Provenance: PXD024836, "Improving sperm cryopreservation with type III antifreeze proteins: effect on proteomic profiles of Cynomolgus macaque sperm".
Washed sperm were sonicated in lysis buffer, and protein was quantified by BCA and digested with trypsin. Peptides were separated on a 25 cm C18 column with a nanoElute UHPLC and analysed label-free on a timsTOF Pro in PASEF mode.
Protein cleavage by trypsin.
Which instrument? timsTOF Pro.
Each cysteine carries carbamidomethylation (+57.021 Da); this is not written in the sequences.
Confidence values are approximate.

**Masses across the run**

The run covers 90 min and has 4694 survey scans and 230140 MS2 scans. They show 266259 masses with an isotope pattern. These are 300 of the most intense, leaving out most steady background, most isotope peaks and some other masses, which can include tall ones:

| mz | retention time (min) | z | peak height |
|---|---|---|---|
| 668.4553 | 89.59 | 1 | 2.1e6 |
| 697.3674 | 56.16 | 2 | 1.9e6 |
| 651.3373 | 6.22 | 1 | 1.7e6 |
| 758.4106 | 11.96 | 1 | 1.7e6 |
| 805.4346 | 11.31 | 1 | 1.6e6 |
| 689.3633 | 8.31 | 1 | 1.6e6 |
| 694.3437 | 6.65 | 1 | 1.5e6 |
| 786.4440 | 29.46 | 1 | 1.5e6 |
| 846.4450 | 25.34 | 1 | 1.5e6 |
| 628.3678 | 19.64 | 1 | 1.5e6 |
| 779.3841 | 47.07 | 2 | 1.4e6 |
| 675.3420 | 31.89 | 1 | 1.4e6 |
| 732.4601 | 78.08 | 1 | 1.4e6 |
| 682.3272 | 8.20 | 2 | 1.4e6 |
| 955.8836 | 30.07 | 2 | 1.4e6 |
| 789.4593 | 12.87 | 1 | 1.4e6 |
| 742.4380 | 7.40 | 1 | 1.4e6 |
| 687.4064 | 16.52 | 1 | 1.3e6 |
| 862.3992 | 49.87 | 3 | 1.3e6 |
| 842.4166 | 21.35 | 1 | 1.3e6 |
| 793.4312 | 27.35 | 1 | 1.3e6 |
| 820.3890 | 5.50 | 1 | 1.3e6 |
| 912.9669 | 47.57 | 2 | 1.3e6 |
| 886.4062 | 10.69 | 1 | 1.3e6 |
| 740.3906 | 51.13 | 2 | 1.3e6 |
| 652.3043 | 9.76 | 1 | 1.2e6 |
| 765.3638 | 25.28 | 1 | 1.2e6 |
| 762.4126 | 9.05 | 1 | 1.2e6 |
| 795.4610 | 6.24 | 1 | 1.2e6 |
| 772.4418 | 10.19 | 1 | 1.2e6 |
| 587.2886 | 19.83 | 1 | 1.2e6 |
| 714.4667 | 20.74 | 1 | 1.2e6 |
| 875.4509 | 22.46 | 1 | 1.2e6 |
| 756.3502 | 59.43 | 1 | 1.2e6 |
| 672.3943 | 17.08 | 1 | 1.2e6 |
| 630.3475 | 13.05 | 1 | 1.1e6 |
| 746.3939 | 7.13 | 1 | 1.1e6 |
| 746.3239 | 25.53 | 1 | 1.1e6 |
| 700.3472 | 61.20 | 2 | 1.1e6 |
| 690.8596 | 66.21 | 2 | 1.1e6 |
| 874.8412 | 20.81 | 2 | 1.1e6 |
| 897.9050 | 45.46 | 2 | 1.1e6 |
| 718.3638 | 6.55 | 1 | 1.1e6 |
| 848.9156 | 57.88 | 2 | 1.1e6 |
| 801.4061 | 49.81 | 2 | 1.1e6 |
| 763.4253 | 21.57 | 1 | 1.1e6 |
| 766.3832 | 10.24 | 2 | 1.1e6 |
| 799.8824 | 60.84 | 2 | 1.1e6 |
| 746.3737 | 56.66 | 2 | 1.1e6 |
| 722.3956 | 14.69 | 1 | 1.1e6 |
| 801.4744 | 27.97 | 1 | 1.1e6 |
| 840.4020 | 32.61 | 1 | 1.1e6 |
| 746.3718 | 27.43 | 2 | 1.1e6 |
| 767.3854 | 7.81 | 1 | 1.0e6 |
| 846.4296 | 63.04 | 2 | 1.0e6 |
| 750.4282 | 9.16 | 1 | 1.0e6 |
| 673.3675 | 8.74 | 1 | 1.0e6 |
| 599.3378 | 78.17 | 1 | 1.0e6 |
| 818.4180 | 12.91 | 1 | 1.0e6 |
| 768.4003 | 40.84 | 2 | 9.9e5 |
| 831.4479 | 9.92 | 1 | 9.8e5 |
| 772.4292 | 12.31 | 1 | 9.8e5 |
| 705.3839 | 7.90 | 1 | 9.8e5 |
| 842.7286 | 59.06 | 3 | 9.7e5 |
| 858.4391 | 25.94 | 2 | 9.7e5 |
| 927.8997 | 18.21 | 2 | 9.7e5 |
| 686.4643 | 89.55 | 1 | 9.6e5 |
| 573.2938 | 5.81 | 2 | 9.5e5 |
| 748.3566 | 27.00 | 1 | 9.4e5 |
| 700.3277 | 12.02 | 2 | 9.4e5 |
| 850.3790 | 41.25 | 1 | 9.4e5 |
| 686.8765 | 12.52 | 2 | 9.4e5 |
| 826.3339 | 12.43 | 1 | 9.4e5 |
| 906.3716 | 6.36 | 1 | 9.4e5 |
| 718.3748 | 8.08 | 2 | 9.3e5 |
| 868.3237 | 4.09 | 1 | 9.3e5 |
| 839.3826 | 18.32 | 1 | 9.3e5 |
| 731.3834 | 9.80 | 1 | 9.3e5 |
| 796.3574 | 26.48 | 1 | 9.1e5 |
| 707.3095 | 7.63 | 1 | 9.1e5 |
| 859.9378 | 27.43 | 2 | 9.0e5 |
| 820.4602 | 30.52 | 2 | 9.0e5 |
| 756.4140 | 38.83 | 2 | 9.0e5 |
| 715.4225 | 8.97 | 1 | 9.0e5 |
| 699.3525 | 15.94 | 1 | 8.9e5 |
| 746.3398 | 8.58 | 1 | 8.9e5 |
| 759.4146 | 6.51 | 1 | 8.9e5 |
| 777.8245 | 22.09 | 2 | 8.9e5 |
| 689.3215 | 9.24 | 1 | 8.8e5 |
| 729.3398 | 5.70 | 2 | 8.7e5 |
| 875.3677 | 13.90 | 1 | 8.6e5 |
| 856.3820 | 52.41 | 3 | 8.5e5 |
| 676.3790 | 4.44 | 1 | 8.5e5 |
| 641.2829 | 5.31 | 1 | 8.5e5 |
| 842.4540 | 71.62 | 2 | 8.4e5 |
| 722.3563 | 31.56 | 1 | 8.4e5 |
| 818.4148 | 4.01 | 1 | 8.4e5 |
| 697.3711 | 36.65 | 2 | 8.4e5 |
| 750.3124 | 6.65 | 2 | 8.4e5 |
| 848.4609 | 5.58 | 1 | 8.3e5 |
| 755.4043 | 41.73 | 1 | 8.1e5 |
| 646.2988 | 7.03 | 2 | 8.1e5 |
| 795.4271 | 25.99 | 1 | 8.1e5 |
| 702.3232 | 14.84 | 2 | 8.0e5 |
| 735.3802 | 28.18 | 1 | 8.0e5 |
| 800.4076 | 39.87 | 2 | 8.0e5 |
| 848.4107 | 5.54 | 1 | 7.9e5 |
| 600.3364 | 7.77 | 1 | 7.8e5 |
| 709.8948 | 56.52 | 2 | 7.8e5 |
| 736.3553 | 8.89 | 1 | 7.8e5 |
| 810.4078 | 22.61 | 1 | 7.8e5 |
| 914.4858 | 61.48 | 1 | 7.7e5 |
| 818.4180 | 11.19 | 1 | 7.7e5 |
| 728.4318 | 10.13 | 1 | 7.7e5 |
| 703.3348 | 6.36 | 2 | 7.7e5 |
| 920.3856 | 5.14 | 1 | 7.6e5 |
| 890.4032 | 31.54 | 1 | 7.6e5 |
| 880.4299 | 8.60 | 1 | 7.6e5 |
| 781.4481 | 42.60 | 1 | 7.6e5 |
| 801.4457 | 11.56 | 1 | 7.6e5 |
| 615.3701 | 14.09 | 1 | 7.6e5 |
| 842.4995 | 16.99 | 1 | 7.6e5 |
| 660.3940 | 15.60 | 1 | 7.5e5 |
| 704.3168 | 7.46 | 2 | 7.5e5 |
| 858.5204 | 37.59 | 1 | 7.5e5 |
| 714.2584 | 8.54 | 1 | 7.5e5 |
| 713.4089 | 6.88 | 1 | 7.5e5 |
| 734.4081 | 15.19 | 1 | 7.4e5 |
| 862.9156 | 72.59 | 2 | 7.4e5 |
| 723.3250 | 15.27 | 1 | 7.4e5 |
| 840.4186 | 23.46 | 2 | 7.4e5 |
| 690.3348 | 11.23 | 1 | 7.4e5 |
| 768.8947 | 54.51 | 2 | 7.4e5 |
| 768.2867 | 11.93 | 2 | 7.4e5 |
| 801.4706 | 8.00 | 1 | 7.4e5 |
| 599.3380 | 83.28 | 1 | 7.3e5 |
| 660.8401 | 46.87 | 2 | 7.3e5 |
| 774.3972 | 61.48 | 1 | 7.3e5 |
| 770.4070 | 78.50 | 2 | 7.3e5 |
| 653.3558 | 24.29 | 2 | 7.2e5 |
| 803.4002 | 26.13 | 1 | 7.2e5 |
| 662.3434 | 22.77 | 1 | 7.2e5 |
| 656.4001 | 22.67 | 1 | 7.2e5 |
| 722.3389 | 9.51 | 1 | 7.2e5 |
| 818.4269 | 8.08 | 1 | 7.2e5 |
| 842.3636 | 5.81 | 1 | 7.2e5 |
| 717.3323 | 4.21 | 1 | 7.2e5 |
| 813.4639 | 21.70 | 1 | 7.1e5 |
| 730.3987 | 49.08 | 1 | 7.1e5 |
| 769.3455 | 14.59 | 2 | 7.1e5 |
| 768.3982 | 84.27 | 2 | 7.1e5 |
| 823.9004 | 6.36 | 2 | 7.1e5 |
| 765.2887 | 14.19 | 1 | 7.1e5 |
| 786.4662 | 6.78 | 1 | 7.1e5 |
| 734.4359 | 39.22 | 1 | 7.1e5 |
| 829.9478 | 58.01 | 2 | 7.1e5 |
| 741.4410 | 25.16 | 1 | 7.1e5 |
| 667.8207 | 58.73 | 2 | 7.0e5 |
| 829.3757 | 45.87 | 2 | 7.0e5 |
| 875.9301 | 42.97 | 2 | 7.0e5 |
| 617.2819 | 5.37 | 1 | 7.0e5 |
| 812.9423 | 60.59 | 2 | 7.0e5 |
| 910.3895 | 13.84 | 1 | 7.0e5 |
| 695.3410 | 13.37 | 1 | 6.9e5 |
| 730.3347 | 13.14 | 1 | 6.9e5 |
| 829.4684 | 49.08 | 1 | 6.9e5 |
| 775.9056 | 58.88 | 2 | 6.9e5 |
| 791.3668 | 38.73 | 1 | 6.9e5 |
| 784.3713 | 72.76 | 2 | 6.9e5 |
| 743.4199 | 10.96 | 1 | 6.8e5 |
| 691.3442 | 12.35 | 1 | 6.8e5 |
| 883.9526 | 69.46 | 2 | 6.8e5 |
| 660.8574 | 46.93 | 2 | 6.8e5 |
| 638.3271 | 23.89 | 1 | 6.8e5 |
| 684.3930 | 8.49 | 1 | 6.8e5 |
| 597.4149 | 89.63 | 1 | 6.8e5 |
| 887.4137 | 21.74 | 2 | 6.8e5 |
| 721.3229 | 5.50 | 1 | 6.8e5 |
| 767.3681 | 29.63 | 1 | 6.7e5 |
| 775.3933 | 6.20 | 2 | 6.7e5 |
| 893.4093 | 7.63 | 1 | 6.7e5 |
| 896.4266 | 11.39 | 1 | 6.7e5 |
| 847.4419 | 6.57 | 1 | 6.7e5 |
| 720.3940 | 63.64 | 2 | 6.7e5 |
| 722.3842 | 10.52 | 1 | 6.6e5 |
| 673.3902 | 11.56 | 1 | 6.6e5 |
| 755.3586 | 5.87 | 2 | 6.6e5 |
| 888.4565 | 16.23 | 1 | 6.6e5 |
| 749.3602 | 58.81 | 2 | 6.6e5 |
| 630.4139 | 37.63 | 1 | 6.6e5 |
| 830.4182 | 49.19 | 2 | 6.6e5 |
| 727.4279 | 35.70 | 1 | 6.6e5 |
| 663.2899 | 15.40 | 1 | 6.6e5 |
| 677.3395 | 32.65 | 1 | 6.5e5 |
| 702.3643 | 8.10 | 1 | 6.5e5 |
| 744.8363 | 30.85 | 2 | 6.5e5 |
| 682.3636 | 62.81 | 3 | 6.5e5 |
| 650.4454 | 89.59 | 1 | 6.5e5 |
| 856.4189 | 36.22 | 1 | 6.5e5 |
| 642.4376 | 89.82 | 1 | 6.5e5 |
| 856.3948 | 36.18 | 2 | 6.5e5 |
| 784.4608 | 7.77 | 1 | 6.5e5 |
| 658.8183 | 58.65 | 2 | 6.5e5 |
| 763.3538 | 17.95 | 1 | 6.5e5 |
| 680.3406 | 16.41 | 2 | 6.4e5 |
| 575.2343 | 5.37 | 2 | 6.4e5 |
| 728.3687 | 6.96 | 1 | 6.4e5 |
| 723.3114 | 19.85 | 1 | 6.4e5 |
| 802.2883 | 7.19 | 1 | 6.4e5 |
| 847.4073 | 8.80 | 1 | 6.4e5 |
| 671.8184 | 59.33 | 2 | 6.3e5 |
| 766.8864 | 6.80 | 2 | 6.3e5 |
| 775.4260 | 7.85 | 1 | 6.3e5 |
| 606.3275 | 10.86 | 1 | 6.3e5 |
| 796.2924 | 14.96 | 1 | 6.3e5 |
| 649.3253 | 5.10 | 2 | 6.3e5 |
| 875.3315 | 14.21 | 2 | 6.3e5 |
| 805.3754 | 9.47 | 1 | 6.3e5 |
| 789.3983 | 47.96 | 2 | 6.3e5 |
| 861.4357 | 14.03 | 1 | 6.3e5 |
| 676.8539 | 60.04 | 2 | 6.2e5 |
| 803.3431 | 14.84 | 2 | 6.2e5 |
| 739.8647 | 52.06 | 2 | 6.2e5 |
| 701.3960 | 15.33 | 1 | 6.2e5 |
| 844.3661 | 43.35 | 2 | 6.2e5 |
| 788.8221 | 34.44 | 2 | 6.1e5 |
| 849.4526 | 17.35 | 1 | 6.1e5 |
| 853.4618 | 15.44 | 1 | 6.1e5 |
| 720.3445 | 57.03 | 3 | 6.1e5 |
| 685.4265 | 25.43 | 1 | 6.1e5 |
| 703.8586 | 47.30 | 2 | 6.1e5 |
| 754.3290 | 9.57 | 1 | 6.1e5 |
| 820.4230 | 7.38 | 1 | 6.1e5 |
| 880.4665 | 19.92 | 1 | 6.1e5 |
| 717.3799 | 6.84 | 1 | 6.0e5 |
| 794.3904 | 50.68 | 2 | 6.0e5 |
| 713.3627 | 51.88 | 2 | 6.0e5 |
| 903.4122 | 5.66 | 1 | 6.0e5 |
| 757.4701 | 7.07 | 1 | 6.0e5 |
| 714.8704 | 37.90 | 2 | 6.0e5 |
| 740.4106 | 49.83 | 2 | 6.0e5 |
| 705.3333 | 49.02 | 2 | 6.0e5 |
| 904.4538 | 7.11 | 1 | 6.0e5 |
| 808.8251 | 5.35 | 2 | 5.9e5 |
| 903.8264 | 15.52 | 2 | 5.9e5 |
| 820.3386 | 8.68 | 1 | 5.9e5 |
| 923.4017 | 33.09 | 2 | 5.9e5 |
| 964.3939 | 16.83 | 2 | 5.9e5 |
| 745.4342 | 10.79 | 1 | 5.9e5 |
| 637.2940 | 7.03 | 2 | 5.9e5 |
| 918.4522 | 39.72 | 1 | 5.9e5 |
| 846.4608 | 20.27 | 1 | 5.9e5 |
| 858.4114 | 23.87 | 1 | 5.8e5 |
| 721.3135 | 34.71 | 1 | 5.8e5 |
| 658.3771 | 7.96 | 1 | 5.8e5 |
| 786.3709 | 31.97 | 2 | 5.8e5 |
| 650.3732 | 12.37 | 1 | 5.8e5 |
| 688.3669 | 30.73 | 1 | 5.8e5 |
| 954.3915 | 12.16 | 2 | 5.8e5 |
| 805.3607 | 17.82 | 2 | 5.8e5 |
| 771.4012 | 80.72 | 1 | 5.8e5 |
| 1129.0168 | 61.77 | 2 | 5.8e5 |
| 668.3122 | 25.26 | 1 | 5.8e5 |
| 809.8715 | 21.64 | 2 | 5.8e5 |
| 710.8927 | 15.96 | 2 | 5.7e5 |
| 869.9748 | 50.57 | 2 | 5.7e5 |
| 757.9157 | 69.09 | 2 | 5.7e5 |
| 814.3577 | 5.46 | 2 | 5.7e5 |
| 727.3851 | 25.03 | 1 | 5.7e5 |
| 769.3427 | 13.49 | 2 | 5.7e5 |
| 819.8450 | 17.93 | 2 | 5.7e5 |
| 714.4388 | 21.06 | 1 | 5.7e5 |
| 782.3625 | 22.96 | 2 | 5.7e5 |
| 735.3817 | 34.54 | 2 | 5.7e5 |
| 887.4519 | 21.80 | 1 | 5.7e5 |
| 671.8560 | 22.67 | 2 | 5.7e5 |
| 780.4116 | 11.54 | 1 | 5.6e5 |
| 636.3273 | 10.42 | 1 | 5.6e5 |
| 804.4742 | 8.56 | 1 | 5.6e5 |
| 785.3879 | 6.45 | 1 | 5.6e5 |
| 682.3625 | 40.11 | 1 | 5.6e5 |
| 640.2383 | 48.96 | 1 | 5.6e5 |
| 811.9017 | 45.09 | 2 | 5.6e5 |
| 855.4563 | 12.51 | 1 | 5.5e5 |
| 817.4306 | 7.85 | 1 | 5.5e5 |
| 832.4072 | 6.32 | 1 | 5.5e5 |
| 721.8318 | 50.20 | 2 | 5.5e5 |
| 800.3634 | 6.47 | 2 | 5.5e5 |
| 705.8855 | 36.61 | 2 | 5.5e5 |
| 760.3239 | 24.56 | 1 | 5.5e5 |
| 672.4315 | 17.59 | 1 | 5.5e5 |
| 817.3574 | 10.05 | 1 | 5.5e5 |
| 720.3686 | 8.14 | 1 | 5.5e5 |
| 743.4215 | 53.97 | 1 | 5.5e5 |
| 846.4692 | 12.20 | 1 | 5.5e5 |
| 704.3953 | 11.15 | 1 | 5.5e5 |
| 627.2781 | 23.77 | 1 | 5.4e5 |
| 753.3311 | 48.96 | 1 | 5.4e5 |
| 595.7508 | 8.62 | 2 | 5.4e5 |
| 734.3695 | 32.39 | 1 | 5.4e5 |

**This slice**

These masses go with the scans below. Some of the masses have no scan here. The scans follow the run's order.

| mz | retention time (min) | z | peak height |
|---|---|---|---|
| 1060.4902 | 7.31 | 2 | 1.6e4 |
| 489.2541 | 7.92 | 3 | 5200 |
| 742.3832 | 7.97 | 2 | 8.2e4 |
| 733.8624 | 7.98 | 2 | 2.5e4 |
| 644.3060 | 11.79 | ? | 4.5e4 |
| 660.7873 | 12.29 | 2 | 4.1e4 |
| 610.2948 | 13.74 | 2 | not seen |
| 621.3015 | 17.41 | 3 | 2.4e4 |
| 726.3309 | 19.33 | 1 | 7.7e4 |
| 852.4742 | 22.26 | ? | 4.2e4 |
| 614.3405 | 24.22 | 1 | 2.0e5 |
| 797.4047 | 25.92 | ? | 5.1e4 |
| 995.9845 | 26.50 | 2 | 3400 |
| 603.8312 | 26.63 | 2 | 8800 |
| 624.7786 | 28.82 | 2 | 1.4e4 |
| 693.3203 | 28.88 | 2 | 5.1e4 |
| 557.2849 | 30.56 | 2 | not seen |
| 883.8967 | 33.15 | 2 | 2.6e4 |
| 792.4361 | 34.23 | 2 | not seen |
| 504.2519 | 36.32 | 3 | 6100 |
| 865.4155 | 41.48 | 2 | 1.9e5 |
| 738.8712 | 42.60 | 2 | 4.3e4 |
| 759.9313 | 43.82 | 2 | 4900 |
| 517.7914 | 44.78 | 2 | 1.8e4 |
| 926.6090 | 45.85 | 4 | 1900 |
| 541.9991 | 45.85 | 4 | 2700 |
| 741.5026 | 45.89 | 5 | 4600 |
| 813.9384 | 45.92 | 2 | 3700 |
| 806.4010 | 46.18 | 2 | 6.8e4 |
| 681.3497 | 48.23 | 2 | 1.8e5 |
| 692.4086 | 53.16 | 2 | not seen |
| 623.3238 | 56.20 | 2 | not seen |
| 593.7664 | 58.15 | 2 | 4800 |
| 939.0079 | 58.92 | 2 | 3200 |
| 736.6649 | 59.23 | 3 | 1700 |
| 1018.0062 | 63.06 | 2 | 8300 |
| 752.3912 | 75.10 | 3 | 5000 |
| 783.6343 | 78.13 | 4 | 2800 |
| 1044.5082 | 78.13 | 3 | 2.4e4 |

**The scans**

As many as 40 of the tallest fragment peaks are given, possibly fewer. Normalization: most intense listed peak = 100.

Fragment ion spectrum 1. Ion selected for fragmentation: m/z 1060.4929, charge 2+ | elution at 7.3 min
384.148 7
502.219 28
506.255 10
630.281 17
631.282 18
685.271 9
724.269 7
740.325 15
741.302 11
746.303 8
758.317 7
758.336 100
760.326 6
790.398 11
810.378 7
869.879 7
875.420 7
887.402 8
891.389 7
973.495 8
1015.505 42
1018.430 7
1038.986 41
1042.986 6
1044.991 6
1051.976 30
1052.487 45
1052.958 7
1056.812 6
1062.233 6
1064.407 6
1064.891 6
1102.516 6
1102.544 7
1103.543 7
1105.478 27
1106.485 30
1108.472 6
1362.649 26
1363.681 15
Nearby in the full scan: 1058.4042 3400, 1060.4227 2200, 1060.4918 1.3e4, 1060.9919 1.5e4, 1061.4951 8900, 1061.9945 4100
Interpreted peaks: y7 (790.398); y9 +PQ (1015.505); y10 +S (1102.544); y12 +PY (1362.649); b5 (502.219); b6 +Q (630.281); b7 +Q (758.336); b10 +PYS (1105.478); b7-H2O (740.325); b7-NH3 (741.302); prec-NH3 2+ (1051.976); prec-NH3 2+ iso1 (1052.487); y10 iso1 (1103.543); b10 iso1 (1106.485)
Leading candidate: GSQTQQQPYSPQNK(+43.01)SSPSK, 0.30

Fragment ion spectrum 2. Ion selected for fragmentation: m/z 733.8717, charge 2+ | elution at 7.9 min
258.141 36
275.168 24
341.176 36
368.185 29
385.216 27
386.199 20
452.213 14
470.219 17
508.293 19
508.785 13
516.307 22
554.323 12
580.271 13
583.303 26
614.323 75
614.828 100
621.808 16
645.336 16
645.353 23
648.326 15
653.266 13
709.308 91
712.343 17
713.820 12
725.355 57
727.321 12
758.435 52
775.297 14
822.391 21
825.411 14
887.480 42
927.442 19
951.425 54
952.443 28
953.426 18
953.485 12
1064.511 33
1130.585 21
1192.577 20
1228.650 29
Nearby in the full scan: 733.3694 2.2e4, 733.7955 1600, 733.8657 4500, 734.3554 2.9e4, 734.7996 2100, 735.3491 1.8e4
Interpreted peaks: y2 +QK (275.168); y4 +IQ (516.307); y5 +E (645.353); y6 +L (758.435); y7 +E (887.480); y8 2+ +K (508.293); y9 +D (1130.585); y10 2+ +P (614.323); b5 (580.271); b6 +E (709.308); b7 +L (822.391); b8 +E (951.425); b9 +I (1064.511); b10 +Q (1192.577); y2-NH3 (258.141); y3-H2O (385.216); y3-NH3 (386.199); prec-NH3 2+ (725.355); int. PDK (341.176); int. PDKE (470.219); int. PDKEL (583.303); int. PDKELE (712.343); y10 2+ iso1 (614.828)
Leading candidate: (-17.03)-QQPDKELEIQQK, 0.99

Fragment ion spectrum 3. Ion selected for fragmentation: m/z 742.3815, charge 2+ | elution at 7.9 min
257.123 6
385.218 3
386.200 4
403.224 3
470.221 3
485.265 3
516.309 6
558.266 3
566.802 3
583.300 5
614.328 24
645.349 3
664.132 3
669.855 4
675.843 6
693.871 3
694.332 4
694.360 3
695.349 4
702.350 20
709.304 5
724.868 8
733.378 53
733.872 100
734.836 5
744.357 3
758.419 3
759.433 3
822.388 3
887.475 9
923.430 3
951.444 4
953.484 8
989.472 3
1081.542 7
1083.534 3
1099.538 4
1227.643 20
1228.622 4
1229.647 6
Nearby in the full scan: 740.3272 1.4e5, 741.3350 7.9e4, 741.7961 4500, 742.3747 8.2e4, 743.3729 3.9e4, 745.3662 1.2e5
Against scan 2, this peptide measures about 17.02 Da heavier. Recurring here: that scan's y4, y5, y7 and y10 2+. Shifted by that mass: scan 2's b9 to 1081.542.
Interpreted peaks: y3 +QQK (403.224); y4 +I (516.309); y5 +E (645.349); y7 +EL (887.475); y10 +PDK (1227.643); y10 2+ (614.328); b2 +QQ (257.123); b9 (1081.542); y3-H2O (385.218); y3-NH3 (386.200); b6-NH3 (709.304); b7-NH3 (822.388); b8-NH3 (951.444); prec-H2O 2+ (733.378); prec-NH3 2+ (733.872); int. PDKE (470.221); int. PDKEL (583.300)
Leading candidate: QQPDKELEIQQK, 0.90

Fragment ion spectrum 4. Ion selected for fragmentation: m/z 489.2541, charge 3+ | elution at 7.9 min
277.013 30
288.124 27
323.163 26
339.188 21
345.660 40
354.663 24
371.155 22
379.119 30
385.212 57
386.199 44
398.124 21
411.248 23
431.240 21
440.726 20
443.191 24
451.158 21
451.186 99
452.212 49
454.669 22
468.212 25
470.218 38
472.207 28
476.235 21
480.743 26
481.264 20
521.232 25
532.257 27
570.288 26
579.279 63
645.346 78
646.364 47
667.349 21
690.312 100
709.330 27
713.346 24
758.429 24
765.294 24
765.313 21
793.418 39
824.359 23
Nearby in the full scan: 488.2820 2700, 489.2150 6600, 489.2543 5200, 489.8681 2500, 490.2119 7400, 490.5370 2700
Interpreted peaks: y5 (645.346); y6 +L (758.429); b6 2+ (354.663); y3-NH3 (386.199); b4-H2O (451.186); b5-H2O (579.279); b6-H2O (690.312); b6-H2O 2+ (345.660); int. PDKE(-18.01) (452.212)
Leading candidate: QQPDKE(-18.01)LEIQQK, 0.20 or QQPD(-18.01)KELEIQQK, 0.10
Too few site-determining ions to place the modification firmly.

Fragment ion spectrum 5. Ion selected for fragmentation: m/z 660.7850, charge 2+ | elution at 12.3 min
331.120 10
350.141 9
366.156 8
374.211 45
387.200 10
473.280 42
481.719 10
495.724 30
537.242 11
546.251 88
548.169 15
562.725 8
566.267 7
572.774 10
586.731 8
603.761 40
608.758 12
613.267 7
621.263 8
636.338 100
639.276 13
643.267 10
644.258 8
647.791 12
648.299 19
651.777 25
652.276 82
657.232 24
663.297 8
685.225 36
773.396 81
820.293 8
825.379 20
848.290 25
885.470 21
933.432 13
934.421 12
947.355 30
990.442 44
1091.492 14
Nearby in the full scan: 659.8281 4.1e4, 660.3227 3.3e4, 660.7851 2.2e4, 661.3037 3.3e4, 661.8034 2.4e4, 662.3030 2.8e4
Interpreted peaks: y4 (374.211); y5 +V (473.280); y6 +Y (636.338); y7 +H (773.396); y7 2+ (387.200); y8 +C (933.432); y9 +G (990.442); y9 2+ (495.724); y10 +T (1091.492); y10 2+ (546.251); y11 2+ +D (603.761); b3 +NDT (331.120); b5 +GC (548.169); b6 +H (685.225); b7 +Y (848.290); b8 +V (947.355); y10-H2O 2+ (537.242); a6 (657.232); a7 (820.293); prec-H2O 2+ (651.777); prec-NH3 2+ (652.276)
Leading candidate: NDTGCHYVGAAR, 0.99

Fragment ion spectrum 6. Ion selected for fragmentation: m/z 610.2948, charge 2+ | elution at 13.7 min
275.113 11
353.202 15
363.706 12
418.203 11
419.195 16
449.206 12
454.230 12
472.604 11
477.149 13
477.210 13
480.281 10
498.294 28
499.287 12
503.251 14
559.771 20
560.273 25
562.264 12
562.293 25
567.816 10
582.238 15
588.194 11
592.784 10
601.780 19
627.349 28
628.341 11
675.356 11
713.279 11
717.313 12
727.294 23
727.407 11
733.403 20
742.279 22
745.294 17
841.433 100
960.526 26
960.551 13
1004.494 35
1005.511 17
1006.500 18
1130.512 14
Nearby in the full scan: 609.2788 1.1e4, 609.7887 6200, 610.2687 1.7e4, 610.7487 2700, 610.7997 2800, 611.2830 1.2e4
Interpreted peaks: y4 (498.294); y5 +E (627.349); y6 2+ +V (363.706); y7 +D (841.433); y8 +Y (1004.494); y9 2+ +N (559.771); y4-H2O (480.281); b4-NH3 (477.149); prec-NH3 2+ (601.780); y9 2+ iso1 (560.273)
Leading candidate: TNYDVEHTIK, 0.99

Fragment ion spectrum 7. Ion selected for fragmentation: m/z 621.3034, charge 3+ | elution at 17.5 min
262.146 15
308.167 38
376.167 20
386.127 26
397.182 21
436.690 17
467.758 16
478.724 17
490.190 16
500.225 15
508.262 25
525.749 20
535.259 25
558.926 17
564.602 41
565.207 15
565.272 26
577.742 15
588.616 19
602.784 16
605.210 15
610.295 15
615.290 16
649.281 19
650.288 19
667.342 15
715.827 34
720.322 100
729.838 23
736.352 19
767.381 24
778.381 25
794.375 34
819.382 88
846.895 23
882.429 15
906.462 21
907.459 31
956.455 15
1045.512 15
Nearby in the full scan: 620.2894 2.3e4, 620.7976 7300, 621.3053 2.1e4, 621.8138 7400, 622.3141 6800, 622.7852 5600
Interpreted peaks: y2 +SR (262.146); y6 (649.281); y7 +A (720.322); y8 +V (819.382); y9 +H (956.455); y9 2+ (478.724); y10 2+ +L (535.259); y16 3+ (564.602); b3 +VAH (308.167); b9 (906.462); prec-H2O 3+ (615.290)
Leading candidate: VAHVDGVDLHVANTGDSR, 0.90

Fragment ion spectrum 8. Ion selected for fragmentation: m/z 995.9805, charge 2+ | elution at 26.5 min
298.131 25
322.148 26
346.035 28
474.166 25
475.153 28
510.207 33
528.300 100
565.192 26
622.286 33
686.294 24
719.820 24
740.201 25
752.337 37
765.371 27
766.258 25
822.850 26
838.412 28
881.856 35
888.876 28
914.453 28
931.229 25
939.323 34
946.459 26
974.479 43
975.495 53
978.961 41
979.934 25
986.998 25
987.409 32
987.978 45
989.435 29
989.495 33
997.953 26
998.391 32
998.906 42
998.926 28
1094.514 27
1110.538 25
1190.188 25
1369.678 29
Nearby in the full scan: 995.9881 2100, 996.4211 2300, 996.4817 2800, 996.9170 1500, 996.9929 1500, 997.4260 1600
Interpreted peaks: no assignments
Leading candidate: no peptide assigned

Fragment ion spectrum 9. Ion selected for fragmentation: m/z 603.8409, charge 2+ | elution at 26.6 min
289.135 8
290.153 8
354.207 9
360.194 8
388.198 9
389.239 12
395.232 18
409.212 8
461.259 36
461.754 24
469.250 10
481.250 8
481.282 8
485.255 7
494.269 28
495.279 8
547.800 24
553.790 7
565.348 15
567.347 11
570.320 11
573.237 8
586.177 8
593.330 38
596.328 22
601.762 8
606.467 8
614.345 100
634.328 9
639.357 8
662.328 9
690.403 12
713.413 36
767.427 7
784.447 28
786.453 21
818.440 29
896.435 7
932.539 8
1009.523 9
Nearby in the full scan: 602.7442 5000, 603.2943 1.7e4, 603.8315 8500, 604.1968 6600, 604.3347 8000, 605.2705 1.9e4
Interpreted peaks: y3 +LEK (389.239); y5 +PQ (614.345); y6 +V (713.413); y7 +A (784.447); y8 2+ +H (461.259); b5 (494.269); b6 +V (593.330); b7 +P (690.403); b8 +Q (818.440); y5-H2O (596.328); y7-NH3 (767.427)
Leading candidate: LATHAVPQLEK, 0.99

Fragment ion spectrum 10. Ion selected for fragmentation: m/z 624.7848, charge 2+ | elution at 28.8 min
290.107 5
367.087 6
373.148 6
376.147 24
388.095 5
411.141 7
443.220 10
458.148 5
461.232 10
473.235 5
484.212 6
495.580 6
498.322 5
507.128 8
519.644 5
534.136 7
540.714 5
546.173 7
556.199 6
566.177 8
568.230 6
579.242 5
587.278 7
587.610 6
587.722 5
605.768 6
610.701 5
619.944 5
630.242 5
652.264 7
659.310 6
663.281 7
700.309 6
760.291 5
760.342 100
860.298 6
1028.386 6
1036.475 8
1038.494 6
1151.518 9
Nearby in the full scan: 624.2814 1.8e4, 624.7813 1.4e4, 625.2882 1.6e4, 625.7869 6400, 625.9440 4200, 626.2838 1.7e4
Interpreted peaks: y5 (663.281); y6 +P (760.342); y8 +YI (1036.475); y9 +D (1151.518); b3 +PDY (376.147)
Leading candidate: PDYIPTEEER, 0.99

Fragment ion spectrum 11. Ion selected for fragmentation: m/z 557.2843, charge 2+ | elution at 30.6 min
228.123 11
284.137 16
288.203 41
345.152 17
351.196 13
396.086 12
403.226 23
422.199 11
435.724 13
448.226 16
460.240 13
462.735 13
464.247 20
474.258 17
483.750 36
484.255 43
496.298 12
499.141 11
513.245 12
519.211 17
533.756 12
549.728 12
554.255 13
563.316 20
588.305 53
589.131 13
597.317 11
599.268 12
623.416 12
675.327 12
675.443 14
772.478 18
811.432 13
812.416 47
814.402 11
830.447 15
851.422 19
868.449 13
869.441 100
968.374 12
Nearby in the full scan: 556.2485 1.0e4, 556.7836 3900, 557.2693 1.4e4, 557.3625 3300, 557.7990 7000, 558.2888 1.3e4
Interpreted peaks: y2 +LR (288.203); y3 +D (403.226); y4 +A (474.258); y5 +N (588.305); y6 2+ +L (351.196); y7 +Q(-17.03) (812.416); y8 +G (869.441); y9 2+ +P (483.750); y8-H2O (851.422); b3-H2O (284.137); y9 2+ iso1 (484.255)
Leading candidate: FPGQ(-17.03)LNADLR, 0.70

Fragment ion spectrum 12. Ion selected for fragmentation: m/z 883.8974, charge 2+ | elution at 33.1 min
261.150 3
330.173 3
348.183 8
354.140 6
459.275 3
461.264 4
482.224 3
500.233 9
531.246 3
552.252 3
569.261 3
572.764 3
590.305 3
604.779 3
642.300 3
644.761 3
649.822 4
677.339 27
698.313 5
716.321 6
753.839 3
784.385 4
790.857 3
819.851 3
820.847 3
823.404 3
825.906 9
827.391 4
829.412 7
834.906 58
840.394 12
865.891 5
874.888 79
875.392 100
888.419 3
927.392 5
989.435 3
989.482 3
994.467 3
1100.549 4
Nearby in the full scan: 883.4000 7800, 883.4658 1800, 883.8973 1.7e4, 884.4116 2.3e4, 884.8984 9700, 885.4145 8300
Interpreted peaks: y2 +NK (261.150); y3 +S (348.183); y4 +L (461.264); y5 +E (590.305); y6 +S (677.339); y7 +Y (840.394); y9 +FL (1100.549); y11 2+ +KS(+79.97) (698.313); y13 2+ +GQ (790.857); b5 (500.233); b8 +S(+79.97)FL (927.392); b13 2+ (753.839); y3-H2O (330.173); b4-H2O (354.140); b5-H2O (482.224); b6-H3PO4 (569.261); b7-H3PO4 (716.321); b8-H3PO4 (829.412); b11-H3PO4 2+ (604.779); b11-H2O 2+ (644.761); prec-H3PO4 2+ (834.906); prec-H2O 2+ (874.888); prec-NH3 2+ (875.392)
Leading candidate: EGGQKS(+79.97)FLYSELSNK, 0.99

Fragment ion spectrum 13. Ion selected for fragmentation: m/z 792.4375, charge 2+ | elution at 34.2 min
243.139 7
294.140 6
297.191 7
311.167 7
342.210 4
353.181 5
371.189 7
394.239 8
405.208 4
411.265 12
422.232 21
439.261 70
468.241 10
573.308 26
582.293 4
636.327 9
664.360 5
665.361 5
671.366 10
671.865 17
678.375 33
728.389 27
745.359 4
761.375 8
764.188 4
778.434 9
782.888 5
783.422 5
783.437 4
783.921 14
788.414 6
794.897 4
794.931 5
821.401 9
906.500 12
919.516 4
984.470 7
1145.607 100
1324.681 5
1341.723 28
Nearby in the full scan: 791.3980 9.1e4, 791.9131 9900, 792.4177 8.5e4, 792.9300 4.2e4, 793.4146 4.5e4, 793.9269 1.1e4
Interpreted peaks: y6 (678.375); y8 +LQ (919.516); y10 +PE (1145.607); y10 2+ (573.308); y12 +PV (1341.723); y12 2+ (671.366); y13 2+ +N (728.389); b2 +KN (243.139); b4 +PV (439.261); b6 +PE (665.361); b7 +L (778.434); b8 +Q (906.500); b12 (1324.681); y7-H2O (788.414); b4-NH3 (422.232); a4 (411.265); prec-H2O 2+ (783.437); prec-NH3 2+ (783.921); int. NPV (311.167); int. ELQ-H2O (353.181); int. ELQ (371.189); int. PELQ (468.241); int. PELQPA (636.327); int. PVPELQ (664.360); y12 2+ iso1 (671.865)
Leading candidate: KNPVPELQPASYLK, 0.99

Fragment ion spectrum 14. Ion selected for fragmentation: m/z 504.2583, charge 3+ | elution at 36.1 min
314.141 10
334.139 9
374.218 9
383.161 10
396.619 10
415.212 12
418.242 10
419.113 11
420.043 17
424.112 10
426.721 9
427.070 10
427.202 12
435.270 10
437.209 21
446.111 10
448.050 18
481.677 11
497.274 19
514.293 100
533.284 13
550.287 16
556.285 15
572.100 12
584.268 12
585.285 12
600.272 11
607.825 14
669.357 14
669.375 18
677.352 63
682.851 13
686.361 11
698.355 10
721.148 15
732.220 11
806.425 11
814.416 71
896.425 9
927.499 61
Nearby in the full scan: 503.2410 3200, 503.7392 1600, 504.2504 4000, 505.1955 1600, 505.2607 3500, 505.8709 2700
Interpreted peaks: y4 (514.293); y5 +Y (677.352); y6 +H (814.416); y7 +L (927.499); b3 +FDA (334.139); b5 +LH (584.268); y4-NH3 (497.274); a5 (556.285); int. ALHL (435.270); int. DALH (437.209)
Leading candidate: FDALHLHYPIER, 0.90

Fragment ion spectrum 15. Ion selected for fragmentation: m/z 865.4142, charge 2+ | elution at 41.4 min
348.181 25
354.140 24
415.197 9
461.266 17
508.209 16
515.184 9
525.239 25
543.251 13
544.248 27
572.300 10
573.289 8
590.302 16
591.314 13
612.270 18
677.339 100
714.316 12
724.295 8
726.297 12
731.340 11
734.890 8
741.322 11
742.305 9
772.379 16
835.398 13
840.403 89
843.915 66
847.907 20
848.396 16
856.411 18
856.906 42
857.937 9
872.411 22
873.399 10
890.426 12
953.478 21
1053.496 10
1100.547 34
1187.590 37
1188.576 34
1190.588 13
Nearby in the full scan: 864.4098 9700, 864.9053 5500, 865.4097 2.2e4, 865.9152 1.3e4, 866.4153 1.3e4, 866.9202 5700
Against scan 12, this peptide measures about 36.97 Da lighter. Shared peaks include scan 12's y3, y4, y5, y6, y7 and y9. Shifted by that mass, divided by the ion's charge: scan 12's b8 to 890.426, y13 2+ to 772.379.
Interpreted peaks: y3 +SNK (348.181); y4 +L (461.266); y5 +E (590.302); y6 +S (677.339); y7 +Y (840.403); y8 +L (953.478); y9 +F (1100.547); y10 +S (1187.590); y13 2+ +GQK(+43.01) (772.379); b5 (543.251); b8 +SFL (890.426); b9 +Y (1053.496); y5-H2O (572.300); y5-NH3 (573.289); b4-H2O (354.140); b5-H2O (525.239); b6-H2O (612.270); b8-H2O (872.411); b8-NH3 (873.399); prec-H2O 2+ (856.411); prec-NH3 2+ (856.906)
Leading candidate: EGGQK(+43.01)SFLYSELSNK, 0.90

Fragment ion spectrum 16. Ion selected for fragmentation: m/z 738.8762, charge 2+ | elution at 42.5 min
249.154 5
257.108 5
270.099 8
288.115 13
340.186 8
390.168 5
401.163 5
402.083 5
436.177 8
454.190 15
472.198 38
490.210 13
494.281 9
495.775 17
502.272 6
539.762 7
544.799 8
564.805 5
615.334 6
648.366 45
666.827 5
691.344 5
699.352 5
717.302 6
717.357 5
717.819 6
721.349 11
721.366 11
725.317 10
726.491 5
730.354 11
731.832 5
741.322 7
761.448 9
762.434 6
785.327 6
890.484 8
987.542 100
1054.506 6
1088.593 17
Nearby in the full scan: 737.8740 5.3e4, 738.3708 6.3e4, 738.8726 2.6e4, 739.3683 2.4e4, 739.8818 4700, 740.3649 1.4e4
Interpreted peaks: y6 (648.366); y7 +L (761.448); y8 +E (890.484); y9 +P (987.542); y10 +T (1088.593); y10 2+ (544.799); b3 +AES (288.115); b5 +TT (490.210); b5-H2O (472.198); int. PEL (340.186)
Leading candidate: AESTTPELPSFAVK, 0.90

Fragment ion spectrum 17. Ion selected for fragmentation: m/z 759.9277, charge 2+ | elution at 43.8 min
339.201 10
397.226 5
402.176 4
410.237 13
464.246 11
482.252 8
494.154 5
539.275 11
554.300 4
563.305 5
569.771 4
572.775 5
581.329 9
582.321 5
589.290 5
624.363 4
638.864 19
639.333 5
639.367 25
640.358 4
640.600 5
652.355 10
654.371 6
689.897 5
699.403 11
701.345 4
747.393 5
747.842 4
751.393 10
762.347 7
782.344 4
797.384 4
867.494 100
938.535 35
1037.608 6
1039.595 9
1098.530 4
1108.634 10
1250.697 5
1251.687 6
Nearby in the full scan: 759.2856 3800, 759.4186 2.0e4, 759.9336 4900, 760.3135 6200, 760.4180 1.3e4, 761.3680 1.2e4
Interpreted peaks: y7 (699.403); y9 +PA (867.494); y10 +A (938.535); y11 +V (1037.608); y12 +A (1108.634); y14 2+ +PA (638.864); b5 (482.252); b6 +V (581.329); b7 +A (652.355); y6-H2O (624.363); b5-H2O (464.246); b6-H2O (563.305); int. PAAV (339.201); int. PAAVA (410.237); y14 2+ iso1 (639.367)
Leading candidate: ELPAAVAPAGPVSLAR, 0.90

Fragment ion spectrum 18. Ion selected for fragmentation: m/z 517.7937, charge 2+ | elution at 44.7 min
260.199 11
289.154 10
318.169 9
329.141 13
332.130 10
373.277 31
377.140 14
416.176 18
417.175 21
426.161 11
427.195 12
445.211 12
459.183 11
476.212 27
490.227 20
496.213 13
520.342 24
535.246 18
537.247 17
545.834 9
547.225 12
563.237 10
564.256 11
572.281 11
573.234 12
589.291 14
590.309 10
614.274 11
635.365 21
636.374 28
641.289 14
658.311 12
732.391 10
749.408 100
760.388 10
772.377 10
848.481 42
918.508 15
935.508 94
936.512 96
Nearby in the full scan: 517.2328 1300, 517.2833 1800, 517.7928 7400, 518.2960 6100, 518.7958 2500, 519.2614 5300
Interpreted peaks: y2 +IK (260.199); y3 +I (373.277); y4 +F (520.342); y5 +D (635.365); y6 +N (749.408); y7 +V (848.481); y8 +S (935.508); y6-NH3 (732.391); int. VND (329.141); int. NDF (377.140); int. VNDF (476.212); int. NDFI (490.227); y8 iso1 (936.512)
Leading candidate: VSVNDFIIK, 0.99

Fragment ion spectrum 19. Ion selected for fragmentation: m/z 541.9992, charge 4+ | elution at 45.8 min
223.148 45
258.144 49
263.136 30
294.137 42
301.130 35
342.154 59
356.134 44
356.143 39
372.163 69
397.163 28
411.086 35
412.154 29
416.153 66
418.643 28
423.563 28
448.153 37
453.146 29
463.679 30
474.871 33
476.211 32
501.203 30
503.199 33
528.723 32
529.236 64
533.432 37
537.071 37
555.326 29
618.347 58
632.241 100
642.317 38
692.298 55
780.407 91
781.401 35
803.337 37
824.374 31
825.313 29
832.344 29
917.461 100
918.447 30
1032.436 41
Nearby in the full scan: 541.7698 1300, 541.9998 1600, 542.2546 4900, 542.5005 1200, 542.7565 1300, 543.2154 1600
Interpreted peaks: y6 (780.407); y7 +H (917.461); b3 +MSH (356.143); b4 +F (503.199); b5 +E (632.241); b13 2+ (832.344); y2-H2O (258.144); b7-H2O (825.313); int. SHF (372.163); int. HYD (416.153); int. SHFE (501.203); int. IHYD (529.236)
Leading candidate: MSHFEPNEYIHYDLLEK, 0.90

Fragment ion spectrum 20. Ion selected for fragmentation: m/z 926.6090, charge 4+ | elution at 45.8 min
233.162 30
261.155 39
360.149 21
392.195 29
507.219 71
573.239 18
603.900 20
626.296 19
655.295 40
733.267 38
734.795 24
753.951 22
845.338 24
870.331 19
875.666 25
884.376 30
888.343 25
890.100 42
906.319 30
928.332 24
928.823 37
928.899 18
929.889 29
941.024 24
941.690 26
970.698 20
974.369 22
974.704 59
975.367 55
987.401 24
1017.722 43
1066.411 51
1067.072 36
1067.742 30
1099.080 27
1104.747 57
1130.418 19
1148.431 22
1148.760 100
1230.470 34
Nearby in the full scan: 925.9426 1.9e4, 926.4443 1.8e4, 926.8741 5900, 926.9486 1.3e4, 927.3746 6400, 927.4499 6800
Interpreted peaks: y4 (573.239); y5 +C (733.267); y6 +H (870.331); y13 2+ (845.338); y18 2+ (1130.418); y18 3+ (753.951); y20 2+ +SI (1230.470); y24 3+ (974.369); y26 3+ +FE (1066.411); y27 3+ +D (1104.747); y28 3+ +M (1148.431); b2 +FL (261.155); b3 +M (392.195); b4 +D (507.219); b7 +FET (884.376); a2 (233.162); y24 3+ iso1 (974.704)
Leading candidate: FLMDFETCEASIECSGHGICNNFNHCHCEK, 0.90

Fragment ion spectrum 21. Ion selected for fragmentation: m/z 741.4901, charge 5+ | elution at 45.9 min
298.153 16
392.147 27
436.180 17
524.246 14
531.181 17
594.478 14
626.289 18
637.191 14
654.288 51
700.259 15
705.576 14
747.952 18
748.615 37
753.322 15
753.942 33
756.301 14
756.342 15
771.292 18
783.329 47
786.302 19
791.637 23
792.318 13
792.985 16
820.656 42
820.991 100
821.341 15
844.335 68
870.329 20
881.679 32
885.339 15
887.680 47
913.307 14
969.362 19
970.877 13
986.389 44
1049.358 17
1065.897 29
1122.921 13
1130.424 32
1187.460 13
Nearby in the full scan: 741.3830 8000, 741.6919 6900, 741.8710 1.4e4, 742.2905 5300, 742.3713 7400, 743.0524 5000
Same neutral mass as scan 20, at another charge and at about the same time. The peaks in common include that scan's y6, y18 2+ and y18 3+.
Interpreted peaks: y3 +CEK (436.180); y6 +HCH (870.329); y17 2+ (1065.897); y18 2+ +E (1130.424); y18 3+ (753.942); y19 3+ +I (791.637); y20 3+ +S (820.656); y21 3+ +A (844.335); b5 (654.288); b6 +E (783.329); a5 (626.289); y20 3+ iso1 (820.991)
Leading candidate: FLMDFETCEASIECSGHGICNNFNHCHCEK, 0.90

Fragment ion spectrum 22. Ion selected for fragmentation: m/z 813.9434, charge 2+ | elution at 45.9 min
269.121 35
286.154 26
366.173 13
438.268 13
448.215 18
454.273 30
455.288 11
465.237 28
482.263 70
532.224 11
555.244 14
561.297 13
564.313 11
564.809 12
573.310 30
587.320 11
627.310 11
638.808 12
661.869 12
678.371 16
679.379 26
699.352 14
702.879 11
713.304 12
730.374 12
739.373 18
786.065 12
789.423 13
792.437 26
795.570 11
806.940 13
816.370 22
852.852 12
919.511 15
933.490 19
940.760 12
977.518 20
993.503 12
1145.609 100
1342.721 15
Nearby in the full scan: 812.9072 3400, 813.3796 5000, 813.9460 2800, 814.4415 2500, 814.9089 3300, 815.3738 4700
Interpreted peaks: y6 (678.371); y8 +LQ (919.511); y10 +PE (1145.609); y10 2+ (573.310); b2 +K(+43.01)N (286.154); b4 +PV (482.263); y5-NH3 (564.313); y7-NH3 (789.423); y10-NH3 2+ (564.809); b2-NH3 (269.121); b3-NH3 (366.173); b4-NH3 (465.237); b5-H2O (561.297); a4 (454.273)
Leading candidate: K(+43.01)NPVPELQPASYLK, 0.25

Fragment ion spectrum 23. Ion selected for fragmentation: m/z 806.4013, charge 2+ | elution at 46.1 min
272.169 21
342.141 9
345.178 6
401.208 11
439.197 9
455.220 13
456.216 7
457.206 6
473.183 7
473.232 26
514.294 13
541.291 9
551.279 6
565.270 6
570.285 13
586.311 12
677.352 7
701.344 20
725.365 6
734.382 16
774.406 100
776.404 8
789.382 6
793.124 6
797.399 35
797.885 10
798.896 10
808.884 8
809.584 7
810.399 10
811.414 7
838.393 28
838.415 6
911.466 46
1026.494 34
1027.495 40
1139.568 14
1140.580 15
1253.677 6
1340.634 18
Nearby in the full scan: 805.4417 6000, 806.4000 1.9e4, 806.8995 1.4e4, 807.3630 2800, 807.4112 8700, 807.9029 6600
Interpreted peaks: y2 +PR (272.169); y3 +E (401.208); y4 +L (514.294); y5 +Y (677.352); y6 +P (774.406); y7 +H (911.466); y8 +D (1026.494); y9 +I (1139.568); y9 2+ (570.285); y12 2+ +SQL (734.382); b5 (473.232); b6 +I (586.311); b7 +D (701.344); b8 +H (838.415); b12 (1340.634); y12-H2O 2+ (725.365); b4-H2O (342.141); b5-H2O (455.220); a8 (810.399); prec-H2O 2+ (797.399); prec-NH3 2+ (797.885); y8 iso1 (1027.495); y9 iso1 (1140.580)
Leading candidate: GSSQLIDHPYLEPR, 0.99

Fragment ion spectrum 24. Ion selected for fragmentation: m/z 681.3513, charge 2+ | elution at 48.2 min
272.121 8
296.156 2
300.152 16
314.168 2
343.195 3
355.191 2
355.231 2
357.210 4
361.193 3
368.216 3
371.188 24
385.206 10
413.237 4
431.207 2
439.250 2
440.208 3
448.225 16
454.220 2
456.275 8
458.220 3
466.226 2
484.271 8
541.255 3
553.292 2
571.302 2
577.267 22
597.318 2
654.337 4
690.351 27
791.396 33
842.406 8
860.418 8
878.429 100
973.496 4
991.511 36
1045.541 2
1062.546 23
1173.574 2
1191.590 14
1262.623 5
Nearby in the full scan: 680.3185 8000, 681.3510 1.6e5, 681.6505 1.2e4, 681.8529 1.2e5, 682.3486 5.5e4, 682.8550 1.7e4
Interpreted peaks: y2 +WR (361.193); y3 +S (448.225); y4 +E (577.267); y5 +L (690.351); y6 +T (791.396); y7 +S (878.429); y8 +L (991.511); y9 +A (1062.546); y10 +E (1191.590); y11 +A (1262.623); b3 +VAE (300.152); b4 +A (371.188); b5 +L (484.271); b6 +S (571.302); y7-H2O (860.418); y8-H2O (973.496); y10-H2O (1173.574); b6-H2O (553.292); b7-H2O (654.337); a4 (343.195); a5 (456.275); int. AEA (272.121); int. EAL-H2O (296.156); int. EAL (314.168); int. AEAL (385.206); int. STLE (431.207)
Leading candidate: VAEALSTLESWR, 0.99

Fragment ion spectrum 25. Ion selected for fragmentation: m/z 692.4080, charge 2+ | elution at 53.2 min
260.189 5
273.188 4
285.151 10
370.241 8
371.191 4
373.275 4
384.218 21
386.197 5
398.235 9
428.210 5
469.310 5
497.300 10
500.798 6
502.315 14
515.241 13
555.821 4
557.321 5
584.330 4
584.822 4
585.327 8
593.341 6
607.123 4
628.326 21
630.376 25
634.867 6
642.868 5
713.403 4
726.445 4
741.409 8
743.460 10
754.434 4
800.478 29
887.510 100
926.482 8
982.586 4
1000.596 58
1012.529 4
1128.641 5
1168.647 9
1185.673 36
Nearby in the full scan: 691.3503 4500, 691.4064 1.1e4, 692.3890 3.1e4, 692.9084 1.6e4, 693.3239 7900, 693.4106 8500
Interpreted peaks: y2 +LK (260.189); y3 +I (373.275); y4 +E (502.315); y5 +Q (630.376); y6 +L (743.460); y7 +G (800.478); y8 +S (887.510); y9 +I (1000.596); y9 2+ (500.798); y10 +Q (1128.641); y11 +G (1185.673); y11 2+ (593.341); y12 2+ +V (642.868); b4 (384.218); b5 +I (497.300); b6 +S (584.330); b8 +GL (754.434); y9-H2O (982.586); y10-H2O 2+ (555.821); y11-NH3 (1168.647); y11-NH3 2+ (584.822); a5 (469.310); a8 (726.445); int. VGQ (285.151); int. GQIS (386.197); int. VGQI (398.235); int. GLQE (428.210)
Leading candidate: VVGQISGLQEILK, 0.99

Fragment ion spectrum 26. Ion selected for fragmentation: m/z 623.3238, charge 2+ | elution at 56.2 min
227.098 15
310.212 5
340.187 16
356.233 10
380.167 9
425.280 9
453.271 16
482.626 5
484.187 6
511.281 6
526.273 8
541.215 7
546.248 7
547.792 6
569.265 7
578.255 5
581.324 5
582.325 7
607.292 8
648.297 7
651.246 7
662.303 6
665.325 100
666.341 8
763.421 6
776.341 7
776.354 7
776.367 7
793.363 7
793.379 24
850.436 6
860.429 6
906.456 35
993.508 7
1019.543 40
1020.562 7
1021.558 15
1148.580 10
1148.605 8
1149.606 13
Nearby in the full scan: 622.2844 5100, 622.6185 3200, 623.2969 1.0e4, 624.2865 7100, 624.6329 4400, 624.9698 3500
Interpreted peaks: y5 (665.325); y6 +Q (793.379); y7 +L (906.456); y8 +L (1019.543); y9 +E (1148.605); b2 +PE (227.098); b3 +L (340.187); b4 +L (453.271); b5 +Q (581.324); y5-NH3 (648.297); y6-NH3 (776.354)
Leading candidate: PELLQPYTER, 0.99

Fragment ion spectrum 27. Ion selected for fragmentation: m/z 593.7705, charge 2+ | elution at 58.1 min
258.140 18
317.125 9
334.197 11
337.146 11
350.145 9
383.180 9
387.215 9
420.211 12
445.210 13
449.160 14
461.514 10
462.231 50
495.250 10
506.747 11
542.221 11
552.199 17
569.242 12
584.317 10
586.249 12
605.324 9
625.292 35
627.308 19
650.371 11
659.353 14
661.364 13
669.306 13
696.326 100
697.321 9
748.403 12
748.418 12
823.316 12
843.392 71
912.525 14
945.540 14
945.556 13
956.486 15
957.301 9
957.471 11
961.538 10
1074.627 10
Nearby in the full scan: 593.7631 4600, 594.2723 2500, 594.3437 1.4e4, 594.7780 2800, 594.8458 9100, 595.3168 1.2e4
Interpreted peaks: y3 +WEK (462.231); y4 +Y (625.292); y5 +A (696.326); y6 +F (843.392); y7 +L (956.486); y2-H2O (258.140); y3-NH3 (445.210); int. YW (350.145)
Leading candidate: DDLFAYWEK, 0.99

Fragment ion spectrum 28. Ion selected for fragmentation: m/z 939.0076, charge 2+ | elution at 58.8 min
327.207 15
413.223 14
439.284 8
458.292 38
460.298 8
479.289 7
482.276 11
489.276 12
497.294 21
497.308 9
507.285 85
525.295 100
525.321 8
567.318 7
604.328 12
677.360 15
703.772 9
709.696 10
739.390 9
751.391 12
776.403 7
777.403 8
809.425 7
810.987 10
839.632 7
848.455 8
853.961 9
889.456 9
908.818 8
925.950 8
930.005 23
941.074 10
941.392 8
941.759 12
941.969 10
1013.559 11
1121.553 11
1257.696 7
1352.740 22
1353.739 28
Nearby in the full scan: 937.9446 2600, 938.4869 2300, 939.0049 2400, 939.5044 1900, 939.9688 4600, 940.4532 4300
Interpreted peaks: no assignments
Leading candidate: unknown

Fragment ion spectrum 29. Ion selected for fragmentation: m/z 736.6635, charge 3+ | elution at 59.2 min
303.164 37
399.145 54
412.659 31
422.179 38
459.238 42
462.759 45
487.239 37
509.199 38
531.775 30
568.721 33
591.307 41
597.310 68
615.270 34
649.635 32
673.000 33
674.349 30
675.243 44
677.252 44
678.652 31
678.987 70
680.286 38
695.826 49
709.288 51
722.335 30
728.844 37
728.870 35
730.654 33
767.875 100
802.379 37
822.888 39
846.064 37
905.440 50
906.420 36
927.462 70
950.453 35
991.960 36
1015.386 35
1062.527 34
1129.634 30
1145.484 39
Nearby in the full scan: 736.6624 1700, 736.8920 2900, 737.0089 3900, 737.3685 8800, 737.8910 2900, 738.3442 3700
Interpreted peaks: no assignments
Leading candidate: no confident match

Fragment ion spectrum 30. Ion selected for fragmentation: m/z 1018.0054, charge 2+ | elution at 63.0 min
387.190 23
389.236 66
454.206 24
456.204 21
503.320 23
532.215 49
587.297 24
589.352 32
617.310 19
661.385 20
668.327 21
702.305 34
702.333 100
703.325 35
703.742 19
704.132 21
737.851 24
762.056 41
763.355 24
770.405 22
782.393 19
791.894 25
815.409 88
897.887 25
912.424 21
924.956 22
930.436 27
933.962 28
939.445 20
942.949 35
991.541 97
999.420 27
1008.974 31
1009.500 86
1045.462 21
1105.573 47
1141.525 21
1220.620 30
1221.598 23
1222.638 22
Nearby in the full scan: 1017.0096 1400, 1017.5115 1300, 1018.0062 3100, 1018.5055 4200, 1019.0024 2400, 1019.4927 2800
Interpreted peaks: y3 +IEK (389.236); y5 +SI (589.352); y9 (991.541); y10 +N (1105.573); y11 +D (1220.620); b4 (387.190); b6 +SL (587.297); b7 +D (702.333); b8 +I (815.409); b9 +D (930.436); b11 +NP (1141.525); b5-H2O (456.204); b9-H2O (912.424); prec-NH3 2+ (1009.500)
Leading candidate: AVSESLDIDNPSFASIIEK, 0.99

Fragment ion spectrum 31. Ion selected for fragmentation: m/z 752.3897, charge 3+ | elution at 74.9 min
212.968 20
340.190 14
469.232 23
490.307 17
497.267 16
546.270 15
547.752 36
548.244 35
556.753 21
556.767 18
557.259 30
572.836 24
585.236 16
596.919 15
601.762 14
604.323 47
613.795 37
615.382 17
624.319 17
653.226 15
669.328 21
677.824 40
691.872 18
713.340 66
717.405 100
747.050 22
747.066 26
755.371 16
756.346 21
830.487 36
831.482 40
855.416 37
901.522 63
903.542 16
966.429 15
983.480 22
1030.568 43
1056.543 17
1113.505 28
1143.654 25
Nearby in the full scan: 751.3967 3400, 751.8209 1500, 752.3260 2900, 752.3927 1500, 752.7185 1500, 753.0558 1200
Interpreted peaks: y5 (604.323); y6 +I (717.405); y7 +L (830.487); y8 +A (901.522); y9 +E (1030.568); y10 +L (1143.654); b7 (756.346); b8 +V (855.416); b9 +Q (983.480); b10 2+ +E (556.767); b12 2+ +LE (677.824); b13 2+ +A (713.340); y12-H2O 2+ (691.872); b4-H2O (469.232); b5-NH3 (585.236); b9-NH3 (966.429); b10-H2O 2+ (547.752); b10-NH3 2+ (548.244)
Leading candidate: QTEKDPGVQELEALIDTIQK, 0.90

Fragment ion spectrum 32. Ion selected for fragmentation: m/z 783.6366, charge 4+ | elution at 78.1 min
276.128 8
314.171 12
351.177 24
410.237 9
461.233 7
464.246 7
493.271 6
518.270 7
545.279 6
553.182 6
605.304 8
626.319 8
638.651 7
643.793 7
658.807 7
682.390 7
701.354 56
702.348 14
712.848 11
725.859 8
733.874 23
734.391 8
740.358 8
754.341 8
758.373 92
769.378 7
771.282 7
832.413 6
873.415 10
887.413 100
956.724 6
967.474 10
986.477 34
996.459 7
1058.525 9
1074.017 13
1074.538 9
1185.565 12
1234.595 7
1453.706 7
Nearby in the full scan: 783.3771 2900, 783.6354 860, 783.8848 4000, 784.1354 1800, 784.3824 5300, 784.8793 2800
Interpreted peaks: y6 (701.354); y6 2+ (351.177); y7 +G (758.373); y8 +E (887.413); y9 +V (986.477); y11 +QA (1185.565); y14 2+ +PLA (733.874); b3 +DVV (314.171); b4 +F (461.233); b13 2+ (754.341); y7-H2O (740.358); b16-NH3 2+ (873.415); int. PLAQ (410.237)
Leading candidate: DVVFDYLHATAFQGTPLAQAVEGPSENVR, 0.85

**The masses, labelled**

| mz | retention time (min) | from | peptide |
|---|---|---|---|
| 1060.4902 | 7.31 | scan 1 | GSQTQQQPYSPQNK(+43.01)SSPSK (only a guess) |
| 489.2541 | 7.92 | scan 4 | QQPDKE(-18.01)LEIQQK (only a guess) |
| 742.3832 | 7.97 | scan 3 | QQPDKELEIQQK |
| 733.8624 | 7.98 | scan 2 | (-17.03)-QQPDKELEIQQK |
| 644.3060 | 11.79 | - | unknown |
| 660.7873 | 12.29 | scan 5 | NDTGCHYVGAAR |
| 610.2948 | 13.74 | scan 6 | TNYDVEHTIK |
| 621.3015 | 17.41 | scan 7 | VAHVDGVDLHVANTGDSR |
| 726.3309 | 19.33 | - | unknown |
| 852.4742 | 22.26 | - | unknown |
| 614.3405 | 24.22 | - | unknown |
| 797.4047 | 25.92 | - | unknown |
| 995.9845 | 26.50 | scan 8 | unknown |
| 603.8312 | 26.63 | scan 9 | LATHAVPQLEK |
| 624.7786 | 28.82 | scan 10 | PDYIPTEEER |
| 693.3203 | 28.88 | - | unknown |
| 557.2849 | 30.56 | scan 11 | FPGQ(-17.03)LNADLR (uncertain) |
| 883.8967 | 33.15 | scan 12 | EGGQKS(+79.97)FLYSELSNK |
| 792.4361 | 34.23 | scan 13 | KNPVPELQPASYLK |
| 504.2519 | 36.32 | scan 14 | FDALHLHYPIER |
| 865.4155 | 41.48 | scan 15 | EGGQK(+43.01)SFLYSELSNK |
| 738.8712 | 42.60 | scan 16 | AESTTPELPSFAVK |
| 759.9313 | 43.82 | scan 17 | ELPAAVAPAGPVSLAR |
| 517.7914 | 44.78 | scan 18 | VSVNDFIIK |
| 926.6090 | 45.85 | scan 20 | FLMDFETCEASIECSGHGICNNFNHCHCEK |
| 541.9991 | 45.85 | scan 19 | MSHFEPNEYIHYDLLEK |
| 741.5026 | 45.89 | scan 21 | FLMDFETCEASIECSGHGICNNFNHCHCEK |
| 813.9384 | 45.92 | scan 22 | K(+43.01)NPVPELQPASYLK (only a guess) |
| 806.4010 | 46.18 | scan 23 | GSSQLIDHPYLEPR |
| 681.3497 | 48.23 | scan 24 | VAEALSTLESWR |
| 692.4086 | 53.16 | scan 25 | VVGQISGLQEILK |
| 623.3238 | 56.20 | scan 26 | PELLQPYTER |
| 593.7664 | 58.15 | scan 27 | DDLFAYWEK |
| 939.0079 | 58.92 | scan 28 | unknown |
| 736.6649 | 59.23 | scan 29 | unknown |
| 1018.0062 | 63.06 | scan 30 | AVSESLDIDNPSFASIIEK |
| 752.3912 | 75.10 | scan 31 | QTEKDPGVQELEALIDTIQK |
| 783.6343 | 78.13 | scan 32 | DVVFDYLHATAFQGTPLAQAVEGPSENVR |
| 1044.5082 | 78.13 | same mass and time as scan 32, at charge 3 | DVVFDYLHATAFQGTPLAQAVEGPSENVR |